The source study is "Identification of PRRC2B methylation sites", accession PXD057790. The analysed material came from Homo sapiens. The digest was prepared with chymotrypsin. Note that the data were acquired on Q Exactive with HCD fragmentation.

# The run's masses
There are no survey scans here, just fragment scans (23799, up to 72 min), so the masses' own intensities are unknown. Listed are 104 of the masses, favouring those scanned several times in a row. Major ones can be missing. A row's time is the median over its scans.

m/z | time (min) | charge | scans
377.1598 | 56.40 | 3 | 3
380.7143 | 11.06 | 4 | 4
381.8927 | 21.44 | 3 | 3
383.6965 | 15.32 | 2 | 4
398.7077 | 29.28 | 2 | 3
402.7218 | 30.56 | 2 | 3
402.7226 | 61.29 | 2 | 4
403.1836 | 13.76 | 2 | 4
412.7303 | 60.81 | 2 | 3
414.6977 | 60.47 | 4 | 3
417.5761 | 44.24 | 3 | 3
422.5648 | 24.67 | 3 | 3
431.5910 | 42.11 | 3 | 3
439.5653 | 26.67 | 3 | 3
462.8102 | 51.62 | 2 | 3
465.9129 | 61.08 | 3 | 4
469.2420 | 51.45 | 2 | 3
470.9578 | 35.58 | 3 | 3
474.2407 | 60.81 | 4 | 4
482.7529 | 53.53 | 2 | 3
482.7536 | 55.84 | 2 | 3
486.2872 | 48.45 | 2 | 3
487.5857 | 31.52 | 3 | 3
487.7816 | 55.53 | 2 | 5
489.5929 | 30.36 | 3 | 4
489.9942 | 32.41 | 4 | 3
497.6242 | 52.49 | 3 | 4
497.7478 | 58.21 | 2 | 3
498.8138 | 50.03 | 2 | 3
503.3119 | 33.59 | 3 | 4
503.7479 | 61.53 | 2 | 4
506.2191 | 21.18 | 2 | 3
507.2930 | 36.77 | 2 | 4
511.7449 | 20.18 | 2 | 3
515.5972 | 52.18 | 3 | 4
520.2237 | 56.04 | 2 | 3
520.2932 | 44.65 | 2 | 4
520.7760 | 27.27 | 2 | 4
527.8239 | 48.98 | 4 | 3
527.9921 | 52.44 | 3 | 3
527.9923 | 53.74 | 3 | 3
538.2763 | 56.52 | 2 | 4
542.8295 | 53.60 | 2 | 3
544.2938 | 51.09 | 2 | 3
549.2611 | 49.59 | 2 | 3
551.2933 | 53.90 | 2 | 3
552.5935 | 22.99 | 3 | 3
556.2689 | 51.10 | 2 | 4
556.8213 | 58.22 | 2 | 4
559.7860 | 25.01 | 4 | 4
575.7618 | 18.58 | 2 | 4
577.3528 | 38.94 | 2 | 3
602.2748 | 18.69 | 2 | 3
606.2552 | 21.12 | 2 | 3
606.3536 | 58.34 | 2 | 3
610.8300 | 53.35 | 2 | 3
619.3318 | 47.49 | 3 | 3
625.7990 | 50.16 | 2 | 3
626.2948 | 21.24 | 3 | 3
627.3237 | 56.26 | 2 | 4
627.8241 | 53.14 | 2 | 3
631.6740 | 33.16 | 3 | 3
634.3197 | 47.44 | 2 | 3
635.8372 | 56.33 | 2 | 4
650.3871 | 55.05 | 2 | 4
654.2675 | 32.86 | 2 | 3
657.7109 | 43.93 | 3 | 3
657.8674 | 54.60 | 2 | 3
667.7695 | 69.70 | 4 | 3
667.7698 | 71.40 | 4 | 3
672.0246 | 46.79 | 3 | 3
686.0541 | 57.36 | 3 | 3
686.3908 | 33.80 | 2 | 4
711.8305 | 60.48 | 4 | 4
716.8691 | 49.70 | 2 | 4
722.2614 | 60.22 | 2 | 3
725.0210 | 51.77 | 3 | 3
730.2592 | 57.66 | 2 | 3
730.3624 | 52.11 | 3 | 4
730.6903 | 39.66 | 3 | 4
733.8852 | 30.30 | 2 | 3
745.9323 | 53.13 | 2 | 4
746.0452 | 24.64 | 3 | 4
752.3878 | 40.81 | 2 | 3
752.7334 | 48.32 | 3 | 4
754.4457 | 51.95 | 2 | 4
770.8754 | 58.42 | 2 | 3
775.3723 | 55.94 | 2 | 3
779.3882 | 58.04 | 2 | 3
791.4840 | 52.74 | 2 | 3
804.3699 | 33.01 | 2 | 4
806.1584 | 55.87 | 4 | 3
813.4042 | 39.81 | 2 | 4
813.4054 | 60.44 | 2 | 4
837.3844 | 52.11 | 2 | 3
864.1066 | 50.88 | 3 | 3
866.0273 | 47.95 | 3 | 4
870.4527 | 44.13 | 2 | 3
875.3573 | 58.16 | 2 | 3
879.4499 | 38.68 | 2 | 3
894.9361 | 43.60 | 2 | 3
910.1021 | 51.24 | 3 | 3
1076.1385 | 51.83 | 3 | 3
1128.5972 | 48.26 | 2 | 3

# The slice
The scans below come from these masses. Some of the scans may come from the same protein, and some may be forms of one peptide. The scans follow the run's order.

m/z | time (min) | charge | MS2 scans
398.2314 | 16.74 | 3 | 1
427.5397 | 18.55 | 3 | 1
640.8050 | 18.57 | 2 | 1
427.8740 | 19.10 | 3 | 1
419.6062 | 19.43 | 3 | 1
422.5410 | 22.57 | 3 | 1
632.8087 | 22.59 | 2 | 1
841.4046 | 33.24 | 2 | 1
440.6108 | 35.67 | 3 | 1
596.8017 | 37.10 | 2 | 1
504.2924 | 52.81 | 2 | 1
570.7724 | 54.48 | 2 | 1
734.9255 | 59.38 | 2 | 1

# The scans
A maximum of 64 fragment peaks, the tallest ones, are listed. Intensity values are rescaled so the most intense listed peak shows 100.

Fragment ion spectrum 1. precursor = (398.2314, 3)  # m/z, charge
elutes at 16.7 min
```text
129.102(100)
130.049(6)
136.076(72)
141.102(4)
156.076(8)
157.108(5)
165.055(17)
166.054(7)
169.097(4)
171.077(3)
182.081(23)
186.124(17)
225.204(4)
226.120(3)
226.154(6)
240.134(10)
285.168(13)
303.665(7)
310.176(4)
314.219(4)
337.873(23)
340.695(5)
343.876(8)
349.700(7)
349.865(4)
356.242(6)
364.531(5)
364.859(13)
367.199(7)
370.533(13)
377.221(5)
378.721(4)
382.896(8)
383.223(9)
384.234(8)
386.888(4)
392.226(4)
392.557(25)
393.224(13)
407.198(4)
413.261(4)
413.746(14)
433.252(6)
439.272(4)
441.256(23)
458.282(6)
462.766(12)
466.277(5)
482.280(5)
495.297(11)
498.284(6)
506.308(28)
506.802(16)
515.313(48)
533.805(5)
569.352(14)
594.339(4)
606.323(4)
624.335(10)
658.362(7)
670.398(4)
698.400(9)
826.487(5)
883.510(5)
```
Labelled peaks:
* 136.076 = immonium Y
* 506.308 = b9++
* 392.557 = parent-NH3+++
* 441.256 = b4
* 182.081 = y1
* 186.124 = int(GK)
* 569.352 = b5
* 413.746 = b7++
* 285.168 = b2
* 495.297 = y4
* 624.335 = y5
* 698.400 = b6
* 384.234 = b3
* 349.700 = b6++
* 367.199 = y3
* 303.665 = y5-H2O++
* 433.252 = b8-H2O++
* 356.242 = a3
* 826.487 = b7
* 340.695 = b6-H2O++
* 883.510 = b8
* 392.226 = parent-H2O+++
* 670.398 = a6
* 606.323 = y5-H2O
* 314.219 = int(KGK)
* 413.261 = a4
* 310.176 = y2
Top candidate: RQVGKEKGKY 99%
Source protein: Large ribosomal subunit protein uL24 (RPL26, P61254) (or a close relative)

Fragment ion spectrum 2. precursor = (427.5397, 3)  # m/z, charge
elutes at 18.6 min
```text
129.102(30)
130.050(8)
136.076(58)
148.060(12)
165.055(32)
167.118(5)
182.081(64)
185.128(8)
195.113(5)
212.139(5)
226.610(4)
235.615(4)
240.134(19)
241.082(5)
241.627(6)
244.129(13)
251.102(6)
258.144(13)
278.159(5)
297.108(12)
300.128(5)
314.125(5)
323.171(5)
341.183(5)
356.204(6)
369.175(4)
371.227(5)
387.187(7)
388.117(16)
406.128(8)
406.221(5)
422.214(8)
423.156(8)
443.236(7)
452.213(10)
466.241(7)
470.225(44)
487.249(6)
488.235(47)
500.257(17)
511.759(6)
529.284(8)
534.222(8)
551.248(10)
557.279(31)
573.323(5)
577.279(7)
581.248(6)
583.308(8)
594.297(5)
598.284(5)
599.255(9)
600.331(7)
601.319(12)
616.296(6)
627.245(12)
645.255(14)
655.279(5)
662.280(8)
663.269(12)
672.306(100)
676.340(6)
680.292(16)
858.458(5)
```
Labelled peaks:
* 488.235 = b4
* 470.225 = b4-H2O
* 240.134 = b2-H2O
* 680.292 = y5
* 258.144 = b2
* 663.269 = y5-NH3
* 148.060 = y1
* 601.319 = b5
* 551.248 = y4
* 662.280 = y5-H2O
* 534.222 = y4-NH3
* 130.050 = y1-H2O
* 583.308 = b5-H2O
* 406.128 = y3-NH3
* 423.156 = y3
* 387.187 = b3
* 487.249 = y4-CH4SO
* 616.296 = y5-CH4SO
* 858.458 = b7
* 573.323 = a5
* 371.227 = int(IEK)
* 369.175 = b3-H2O
* 235.615 = b4-H2O++
Top candidate: KEETIEKM(ox)QE 99%
Source protein: Large ribosomal subunit protein uL24 (RPL26, P61254)

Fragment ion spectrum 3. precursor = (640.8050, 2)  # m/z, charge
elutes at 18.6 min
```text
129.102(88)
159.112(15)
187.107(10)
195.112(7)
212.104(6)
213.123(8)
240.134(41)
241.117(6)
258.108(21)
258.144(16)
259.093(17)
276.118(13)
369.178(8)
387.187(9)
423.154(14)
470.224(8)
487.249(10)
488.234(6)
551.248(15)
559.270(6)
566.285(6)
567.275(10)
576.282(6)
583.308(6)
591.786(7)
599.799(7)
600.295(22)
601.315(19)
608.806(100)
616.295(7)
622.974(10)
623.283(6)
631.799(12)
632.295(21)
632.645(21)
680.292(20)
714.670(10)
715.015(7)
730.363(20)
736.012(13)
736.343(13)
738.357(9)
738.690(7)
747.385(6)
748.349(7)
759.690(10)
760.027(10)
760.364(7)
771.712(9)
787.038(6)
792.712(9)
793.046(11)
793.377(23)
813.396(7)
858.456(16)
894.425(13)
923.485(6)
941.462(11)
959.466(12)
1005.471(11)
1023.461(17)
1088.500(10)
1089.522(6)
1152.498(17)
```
Same neutral mass as scan 2, in a different charge state and at about the same time. The peaks in common include that scan's b2, b3, b4, b5, b7, y3, y4 and y5.
Labelled peaks:
* 608.806 = parent-CH4SO++
* 240.134 = b2-H2O
* 793.377 = y6
* 258.108 = y2-H2O
* 632.295 = parent-NH3++
* 730.363 = b6
* 680.292 = y5
* 601.315 = b5
* 1023.461 = y8
* 1152.498 = y9
* 259.093 = y2-NH3
* 858.456 = b7
* 258.144 = b2
* 551.248 = y4
* 423.154 = y3
* 276.118 = y2
* 894.425 = y7
* 631.799 = parent-H2O++
* 959.466 = y8-CH4SO
* 567.275 = b9++
* 487.249 = y4-CH4SO
* 387.187 = b3
* 470.224 = b4-H2O
* 369.178 = b3-H2O
* 616.295 = y5-CH4SO
* 241.117 = b2-NH3
* 488.234 = b4
* 583.308 = b5-H2O
Top candidate: KEETIEKM(ox)QE 99%
Source protein: Large ribosomal subunit protein uL24 (RPL26, P61254)

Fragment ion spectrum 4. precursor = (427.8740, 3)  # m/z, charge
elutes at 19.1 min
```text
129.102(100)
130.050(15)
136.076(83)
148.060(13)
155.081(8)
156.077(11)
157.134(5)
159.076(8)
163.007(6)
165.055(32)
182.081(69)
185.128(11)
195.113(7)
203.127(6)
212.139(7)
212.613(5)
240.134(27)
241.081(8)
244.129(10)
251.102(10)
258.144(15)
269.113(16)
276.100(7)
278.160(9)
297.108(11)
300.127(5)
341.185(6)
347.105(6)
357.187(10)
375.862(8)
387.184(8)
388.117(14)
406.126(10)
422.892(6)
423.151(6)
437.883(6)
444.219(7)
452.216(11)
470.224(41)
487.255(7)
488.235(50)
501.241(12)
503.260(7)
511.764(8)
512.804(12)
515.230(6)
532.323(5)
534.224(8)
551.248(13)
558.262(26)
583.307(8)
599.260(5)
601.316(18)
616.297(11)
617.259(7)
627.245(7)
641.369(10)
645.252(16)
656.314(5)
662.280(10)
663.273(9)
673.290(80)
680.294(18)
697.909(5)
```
Labelled peaks:
* 488.235 = b4
* 470.224 = b4-H2O
* 240.134 = b2-H2O
* 680.294 = y5
* 601.316 = b5
* 258.144 = b2
* 130.050 = y1-H2O
* 551.248 = y4
* 148.060 = y1
* 662.280 = y5-H2O
* 406.126 = y3-NH3
* 663.273 = y5-NH3
* 387.184 = b3
* 534.224 = y4-NH3
* 583.307 = b5-H2O
* 423.151 = y3
Top candidate: KEETIEKM(ox)QE picked at isotope +1 99%
Source protein: Large ribosomal subunit protein uL24 (RPL26, P61254)

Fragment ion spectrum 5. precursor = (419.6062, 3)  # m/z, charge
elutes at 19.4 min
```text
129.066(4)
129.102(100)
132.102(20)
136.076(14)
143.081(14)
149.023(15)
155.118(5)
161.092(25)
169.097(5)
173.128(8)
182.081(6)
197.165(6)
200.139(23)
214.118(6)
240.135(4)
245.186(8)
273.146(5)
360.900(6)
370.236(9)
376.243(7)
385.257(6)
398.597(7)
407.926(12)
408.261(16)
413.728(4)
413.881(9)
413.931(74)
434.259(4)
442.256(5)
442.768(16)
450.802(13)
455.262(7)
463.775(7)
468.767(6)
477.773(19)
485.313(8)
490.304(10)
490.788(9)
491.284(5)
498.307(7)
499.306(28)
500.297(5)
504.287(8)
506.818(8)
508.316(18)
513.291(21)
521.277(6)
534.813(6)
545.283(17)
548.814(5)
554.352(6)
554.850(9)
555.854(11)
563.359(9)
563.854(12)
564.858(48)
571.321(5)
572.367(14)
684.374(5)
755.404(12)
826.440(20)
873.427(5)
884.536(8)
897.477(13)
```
Labelled peaks:
* 413.931 = parent-NH3+++
* 564.858 = y9++
* 499.306 = y8-H2O++
* 132.102 = y1
* 508.316 = y8++
* 442.768 = b7++
* 450.802 = y7++
* 555.854 = y9-H2O++
* 563.359 = b9++
* 554.850 = b9-NH3++
* 884.536 = b7
* 245.186 = y2
* 485.313 = b4
* 506.818 = b8++
* 498.307 = b8-NH3++
* 554.352 = b9-H2O++
* 434.259 = b7-NH3++
Top candidate: KLDKDRKKIL 99%
Source protein: Large ribosomal subunit protein uL24 (RPL26, P61254) (or a close relative)

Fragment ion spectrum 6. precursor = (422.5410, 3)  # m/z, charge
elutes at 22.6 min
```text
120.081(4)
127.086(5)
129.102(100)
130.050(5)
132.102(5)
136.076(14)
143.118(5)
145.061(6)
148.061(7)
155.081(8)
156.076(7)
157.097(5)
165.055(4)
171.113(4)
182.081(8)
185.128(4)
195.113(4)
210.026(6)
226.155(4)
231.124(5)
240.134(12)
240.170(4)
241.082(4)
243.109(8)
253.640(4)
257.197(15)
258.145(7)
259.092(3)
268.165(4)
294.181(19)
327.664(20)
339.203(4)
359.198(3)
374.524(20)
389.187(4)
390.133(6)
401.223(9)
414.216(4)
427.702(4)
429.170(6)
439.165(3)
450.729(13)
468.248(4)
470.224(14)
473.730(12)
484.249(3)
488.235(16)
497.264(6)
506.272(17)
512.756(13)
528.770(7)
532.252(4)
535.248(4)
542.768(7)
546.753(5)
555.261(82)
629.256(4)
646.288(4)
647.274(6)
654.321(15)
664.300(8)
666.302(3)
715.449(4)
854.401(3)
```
Labelled peaks:
* 488.235 = b4
* 470.224 = b4-H2O
* 240.134 = b2-H2O
* 664.300 = y5
* 148.061 = y1
* 258.145 = b2
* 390.133 = y3-NH3
* 647.274 = y5-NH3
* 130.050 = y1-H2O
* 646.288 = y5-H2O
* 535.248 = y4
* 259.092 = y2-NH3
* 359.198 = a3
Top candidate: KEETIEKMQE picked at isotope +1 99%
Source protein: Large ribosomal subunit protein uL24 (RPL26, P61254)

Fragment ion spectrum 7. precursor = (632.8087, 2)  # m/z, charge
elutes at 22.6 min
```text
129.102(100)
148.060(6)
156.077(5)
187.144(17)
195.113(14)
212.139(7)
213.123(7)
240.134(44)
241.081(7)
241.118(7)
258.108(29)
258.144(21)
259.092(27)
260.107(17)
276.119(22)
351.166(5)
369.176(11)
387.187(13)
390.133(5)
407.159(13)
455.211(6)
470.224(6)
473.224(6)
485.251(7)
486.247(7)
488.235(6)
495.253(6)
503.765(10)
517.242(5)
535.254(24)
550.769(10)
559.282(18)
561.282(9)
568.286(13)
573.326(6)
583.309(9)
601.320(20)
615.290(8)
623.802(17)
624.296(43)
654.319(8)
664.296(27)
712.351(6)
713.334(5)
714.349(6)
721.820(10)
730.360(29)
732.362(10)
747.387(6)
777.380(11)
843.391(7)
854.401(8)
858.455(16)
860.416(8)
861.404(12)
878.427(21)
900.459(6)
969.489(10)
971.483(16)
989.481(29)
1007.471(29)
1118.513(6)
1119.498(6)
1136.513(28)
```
Relative to scan 3, the neutral mass is about 15.99 Da lighter. Recurring here: scan 3's b2, b3, b4, b5, b6, b7 and y2. Shifted by that mass, divided by the ion's charge: scan 3's b9++ to 559.282, y3 to 407.159, y4 to 535.254, y5 to 664.296, y6 to 777.380.
Labelled peaks:
* 240.134 = b2-H2O
* 624.296 = parent-NH3++
* 730.360 = b6
* 1007.471 = y8
* 258.108 = y2-H2O
* 1136.513 = y9
* 664.296 = y5
* 259.092 = y2-NH3
* 535.254 = y4
* 276.119 = y2
* 878.427 = y7
* 258.144 = b2
* 601.320 = b5
* 559.282 = b9++
* 623.802 = parent-H2O++
* 260.107 = int(MQ)
* 971.483 = b8-H2O
* 858.455 = b7
* 387.187 = b3
* 407.159 = y3
* 861.404 = y7-NH3
* 777.380 = y6
* 369.176 = b3-H2O
* 550.769 = b9-NH3++
* 583.309 = b5-H2O
* 860.416 = y7-H2O
* 486.247 = b8-H2O++
* 241.118 = b2-NH3
* 495.253 = b8++
* 473.224 = int(EETI)
* 470.224 = b4-H2O
* 712.351 = b6-H2O
* 488.235 = b4
* 573.326 = a5
* 148.060 = y1
* 713.334 = b6-NH3
* 390.133 = y3-NH3
* 517.242 = y4-H2O
Top candidate: KEETIEKMQE 99%
Source protein: Large ribosomal subunit protein uL24 (RPL26, P61254)

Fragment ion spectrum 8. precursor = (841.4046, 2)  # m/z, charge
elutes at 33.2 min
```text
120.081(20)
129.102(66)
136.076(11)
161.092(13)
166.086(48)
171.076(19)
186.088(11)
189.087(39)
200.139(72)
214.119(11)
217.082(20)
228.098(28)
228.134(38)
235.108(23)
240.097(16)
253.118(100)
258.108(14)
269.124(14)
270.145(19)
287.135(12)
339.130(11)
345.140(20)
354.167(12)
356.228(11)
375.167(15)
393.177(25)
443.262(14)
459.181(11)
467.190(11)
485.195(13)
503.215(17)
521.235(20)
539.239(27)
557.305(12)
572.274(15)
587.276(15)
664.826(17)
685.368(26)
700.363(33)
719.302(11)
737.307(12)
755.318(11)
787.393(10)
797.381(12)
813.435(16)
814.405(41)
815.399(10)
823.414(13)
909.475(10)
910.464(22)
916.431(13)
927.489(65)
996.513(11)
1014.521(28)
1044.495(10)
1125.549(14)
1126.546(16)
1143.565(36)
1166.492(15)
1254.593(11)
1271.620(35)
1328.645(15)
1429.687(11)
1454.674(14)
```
Labelled peaks:
* 253.118 = y2
* 200.139 = a2
* 927.489 = b8
* 166.086 = y1
* 814.405 = b7
* 189.087 = int(TS)
* 228.134 = b2
* 1143.565 = b10
* 1271.620 = b11
* 1014.521 = b9
* 685.368 = b6
* 393.177 = y4-H2O
* 235.108 = y2-H2O
* 910.464 = b8-NH3
* 345.140 = int(SEQ)
* 217.082 = int(SE)
* 120.081 = immonium F
* 521.235 = y5-H2O
* 171.076 = int(TS-H2O)
* 664.826 = b12++
* 1126.546 = b10-NH3
* 240.097 = int(QE-H2O)
* 1328.645 = b12
* 1454.674 = y13
* 1125.549 = b10-H2O
* 443.262 = b4
* 258.108 = int(QE)
* 269.124 = int(QGT-H2O)
* 161.092 = int(TS-CO)
* 354.167 = y3
* 557.305 = b5
* 287.135 = int(QGT)
* 737.307 = y7-H2O
* 797.381 = b7-NH3
* 1254.593 = b11-NH3
* 1429.687 = b13
* 356.228 = b3
* 186.088 = int(QG)
* 755.318 = y7
* 996.513 = b9-H2O
* 459.181 = int(SNQE)
* 909.475 = b8-H2O
Top candidate: NLKSNQELSEQGTSF 99%
Source protein: Large ribosomal subunit protein mL44 (MRPL44, Q9H9J2)

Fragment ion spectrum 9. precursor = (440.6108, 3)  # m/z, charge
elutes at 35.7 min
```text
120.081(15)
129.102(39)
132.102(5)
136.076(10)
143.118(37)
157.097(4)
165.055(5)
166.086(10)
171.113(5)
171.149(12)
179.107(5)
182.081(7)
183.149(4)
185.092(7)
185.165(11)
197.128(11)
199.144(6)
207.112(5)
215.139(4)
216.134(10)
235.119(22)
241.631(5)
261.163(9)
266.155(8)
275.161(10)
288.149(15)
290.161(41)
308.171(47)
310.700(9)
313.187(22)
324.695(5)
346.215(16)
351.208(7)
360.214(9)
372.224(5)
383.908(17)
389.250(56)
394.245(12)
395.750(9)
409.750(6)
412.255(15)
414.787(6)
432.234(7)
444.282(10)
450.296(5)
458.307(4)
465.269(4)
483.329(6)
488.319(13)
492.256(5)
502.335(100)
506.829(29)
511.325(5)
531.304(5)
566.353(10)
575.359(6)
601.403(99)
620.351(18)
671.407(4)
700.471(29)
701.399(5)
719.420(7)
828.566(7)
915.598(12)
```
Labelled peaks:
* 502.335 = y4
* 601.403 = y5
* 389.250 = y3
* 308.171 = b3
* 290.161 = b3-H2O
* 143.118 = a2
* 506.829 = y9++
* 700.471 = y6
* 235.119 = int(HP)
* 313.187 = int(PSK)
* 620.351 = b6
* 383.908 = y10+++
* 412.255 = int(PSKV)
* 915.598 = y8
* 171.149 = int(VV-CO)
* 197.128 = int(IT-H2O)
* 566.353 = y10-H2O++
* 216.134 = int(SK)
* 360.214 = b7++
* 828.566 = y7
* 719.420 = b7
* 185.092 = int(PS)
* 351.208 = b7-H2O++
* 409.750 = b8++
* 575.359 = y10++
* 199.144 = int(VV)
* 414.787 = y7++
* 511.325 = int(PSKVV)
* 372.224 = y3-NH3
* 492.256 = b5
* 171.113 = b2
* 132.102 = y1
* 215.139 = int(IT)
* 157.097 = int(PS-CO)
* 458.307 = y8++
Top candidate: GIHPSKVVITRL 99%
Source protein: Large ribosomal subunit protein uL24 (RPL26, P61254) (or a close relative)

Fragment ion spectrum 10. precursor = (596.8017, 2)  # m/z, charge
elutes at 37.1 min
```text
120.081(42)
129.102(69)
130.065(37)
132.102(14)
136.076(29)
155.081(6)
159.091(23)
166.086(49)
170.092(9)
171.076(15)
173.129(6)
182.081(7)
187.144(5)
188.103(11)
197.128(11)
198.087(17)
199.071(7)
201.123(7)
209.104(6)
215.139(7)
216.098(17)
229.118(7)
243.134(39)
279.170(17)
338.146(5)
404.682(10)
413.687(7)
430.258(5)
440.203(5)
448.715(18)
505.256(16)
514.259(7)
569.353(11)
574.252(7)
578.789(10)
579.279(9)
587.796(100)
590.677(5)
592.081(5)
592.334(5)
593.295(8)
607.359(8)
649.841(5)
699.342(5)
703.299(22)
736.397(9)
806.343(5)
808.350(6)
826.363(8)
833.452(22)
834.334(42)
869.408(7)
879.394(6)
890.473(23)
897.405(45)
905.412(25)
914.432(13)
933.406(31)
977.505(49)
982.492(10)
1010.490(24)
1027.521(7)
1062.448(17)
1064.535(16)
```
Labelled peaks:
* 587.796 = parent-H2O++
* 977.505 = y9
* 166.086 = y1
* 897.405 = b9-NH3
* 120.081 = immonium F
* 1010.490 = b10-NH3
* 890.473 = y8
* 833.452 = y7
* 448.715 = b9-H2O++
* 279.170 = y2
* 198.087 = b2-H2O
* 216.098 = b2
* 1064.535 = y10
* 505.256 = b10-H2O++
* 914.432 = b9
* 188.103 = a2
* 736.397 = y6
* 826.363 = b8-NH3
* 607.359 = y5
* 413.687 = b8-NH3++
* 514.259 = b10++
* 199.071 = b2-NH3
* 1027.521 = b10
* 155.081 = int(GP)
Top candidate: QSSGPERTALF 99%
Source protein: Large ribosomal subunit protein mL44 (MRPL44, Q9H9J2)

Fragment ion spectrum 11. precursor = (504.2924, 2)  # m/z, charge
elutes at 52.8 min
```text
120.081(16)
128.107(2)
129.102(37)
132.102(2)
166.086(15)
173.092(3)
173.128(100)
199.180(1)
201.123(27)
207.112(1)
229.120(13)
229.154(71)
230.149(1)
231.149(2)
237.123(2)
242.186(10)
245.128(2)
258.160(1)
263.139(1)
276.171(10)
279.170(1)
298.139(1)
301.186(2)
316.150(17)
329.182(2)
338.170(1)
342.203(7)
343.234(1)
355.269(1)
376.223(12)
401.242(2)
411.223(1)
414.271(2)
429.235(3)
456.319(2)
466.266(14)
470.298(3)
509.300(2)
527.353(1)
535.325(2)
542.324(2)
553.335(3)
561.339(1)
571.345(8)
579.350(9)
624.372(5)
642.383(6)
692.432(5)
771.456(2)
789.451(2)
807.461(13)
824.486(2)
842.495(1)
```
Labelled peaks:
* 173.128 = a2
* 201.123 = b2
* 316.150 = b3
* 120.081 = immonium F
* 166.086 = y1
* 466.266 = y4
* 229.120 = int(LD)
* 807.461 = y7
* 242.186 = int(LK)
* 579.350 = y5
* 342.203 = int(LDL)
* 692.432 = y6
* 429.235 = b4
* 470.298 = int(DLLK)
* 173.092 = int(TA)
* 456.319 = int(LLKT)
* 771.456 = b7
* 824.486 = b8-H2O
* 789.451 = y7-H2O
* 301.186 = int(KTA)
* 414.271 = int(LKTA)
* 237.123 = y2
* 401.242 = a4
* 542.324 = b5
* 343.234 = int(LKT)
* 338.170 = y3
* 298.139 = b3-H2O
* 411.223 = b4-H2O
* 355.269 = int(LLK)
* 842.495 = b8
* 230.149 = int(KT)
* 561.339 = y5-H2O
Top candidate: SLDLLKTAF 99%
Source protein: Large ribosomal subunit protein mL44 (MRPL44, Q9H9J2)

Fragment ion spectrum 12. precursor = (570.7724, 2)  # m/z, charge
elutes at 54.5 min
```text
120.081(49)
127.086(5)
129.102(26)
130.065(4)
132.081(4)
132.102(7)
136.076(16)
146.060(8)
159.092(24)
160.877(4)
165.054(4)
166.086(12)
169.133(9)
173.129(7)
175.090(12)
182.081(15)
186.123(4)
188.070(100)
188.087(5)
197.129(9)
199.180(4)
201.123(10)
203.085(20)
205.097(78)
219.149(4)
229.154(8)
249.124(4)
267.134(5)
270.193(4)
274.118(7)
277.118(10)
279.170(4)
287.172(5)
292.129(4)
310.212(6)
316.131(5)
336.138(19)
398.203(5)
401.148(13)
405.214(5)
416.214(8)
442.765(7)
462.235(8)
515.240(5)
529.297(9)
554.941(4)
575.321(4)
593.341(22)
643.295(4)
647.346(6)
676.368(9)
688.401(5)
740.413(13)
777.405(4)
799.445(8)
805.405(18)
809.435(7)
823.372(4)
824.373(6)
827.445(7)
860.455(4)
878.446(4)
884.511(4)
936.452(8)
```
Labelled peaks:
* 205.097 = y1
* 120.081 = immonium F
* 159.092 = immonium W
* 336.138 = y2
* 805.405 = b7
* 676.368 = b6
* 529.297 = b5
* 936.452 = b8
* 416.214 = b4
* 398.203 = b4-H2O
* 287.172 = b3
Top candidate: TGKELFEMW 99%
Source protein: Large ribosomal subunit protein mL44 (MRPL44, Q9H9J2)

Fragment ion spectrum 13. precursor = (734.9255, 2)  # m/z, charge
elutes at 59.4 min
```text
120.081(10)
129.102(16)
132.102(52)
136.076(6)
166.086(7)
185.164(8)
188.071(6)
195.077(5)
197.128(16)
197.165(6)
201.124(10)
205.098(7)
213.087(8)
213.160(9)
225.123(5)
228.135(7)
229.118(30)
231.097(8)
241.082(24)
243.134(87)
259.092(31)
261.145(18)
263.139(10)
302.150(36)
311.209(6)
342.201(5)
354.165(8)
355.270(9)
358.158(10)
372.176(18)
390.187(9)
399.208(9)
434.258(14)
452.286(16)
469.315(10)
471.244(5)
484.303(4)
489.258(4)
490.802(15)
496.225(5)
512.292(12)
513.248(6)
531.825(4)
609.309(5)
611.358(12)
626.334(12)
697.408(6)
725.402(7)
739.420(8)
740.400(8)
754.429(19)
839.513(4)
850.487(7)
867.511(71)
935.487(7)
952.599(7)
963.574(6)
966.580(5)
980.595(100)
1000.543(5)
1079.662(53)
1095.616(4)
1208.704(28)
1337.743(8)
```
Labelled peaks:
* 980.595 = b9
* 243.134 = y2-H2O
* 867.511 = b8
* 1079.662 = b10
* 132.102 = y1
* 259.092 = int(EE)
* 229.118 = int(VE)
* 1208.704 = b11
* 241.082 = int(EE-H2O)
* 754.429 = b7
* 372.176 = y3-H2O
* 261.145 = y2
* 452.286 = b4-NH3
* 490.802 = b9++
* 434.258 = b8++
* 512.292 = int(PMGLL)
* 611.358 = int(PMGLLV)
* 358.158 = int(VEE)
* 469.315 = b4
* 201.124 = int(VE-CO)
* 355.270 = b3
* 213.160 = int(LV)
* 390.187 = y3
* 399.208 = int(PMGL)
* 185.164 = int(LV-CO)
* 1337.743 = b12
* 231.097 = int(EE-CO)
* 850.487 = b8-NH3
* 952.599 = a9
* 228.135 = int(IN)
* 697.408 = b6
* 963.574 = b9-NH3
* 471.244 = y4-H2O
* 1000.543 = y9
* 342.201 = int(LVE)
* 839.513 = a8
* 531.825 = b10-NH3++
* 489.258 = y4
Top candidate: KIINPMGLLVEEL 99%
Source protein: Large ribosomal subunit protein mL44 (MRPL44, Q9H9J2)

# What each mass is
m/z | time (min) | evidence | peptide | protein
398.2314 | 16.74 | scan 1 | RQVGKEKGKY | RPL26 (or a close relative)
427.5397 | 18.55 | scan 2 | KEETIEKM(ox)QE | RPL26
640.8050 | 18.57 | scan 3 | KEETIEKM(ox)QE | RPL26
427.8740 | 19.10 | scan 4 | KEETIEKM(ox)QE picked at isotope +1 | RPL26
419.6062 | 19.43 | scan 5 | KLDKDRKKIL | RPL26 (or a close relative)
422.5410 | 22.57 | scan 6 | KEETIEKMQE picked at isotope +1 | RPL26
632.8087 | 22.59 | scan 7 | KEETIEKMQE | RPL26
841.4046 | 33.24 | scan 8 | NLKSNQELSEQGTSF | MRPL44
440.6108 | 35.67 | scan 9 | GIHPSKVVITRL | RPL26 (or a close relative)
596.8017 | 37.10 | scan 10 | QSSGPERTALF | MRPL44
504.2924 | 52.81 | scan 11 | SLDLLKTAF | MRPL44
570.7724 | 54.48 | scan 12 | TGKELFEMW | MRPL44
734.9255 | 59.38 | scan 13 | KIINPMGLLVEEL | MRPL44

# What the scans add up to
- Scans 1, 2, 3, 4, 5, 6, 7 and 9: 4 peptides of Large ribosomal subunit protein uL24 (RPL26, P61254). These scans cover residues 98-119 and 126-145 of its 145 residues. 3 of the peptides could also come from a close relative.
- Scans 8, 10, 11, 12 and 13: 5 peptides of Large ribosomal subunit protein mL44 (MRPL44, Q9H9J2). These scans cover residues 84-92, 118-132, 204-214 and 224-245 of its 332 residues.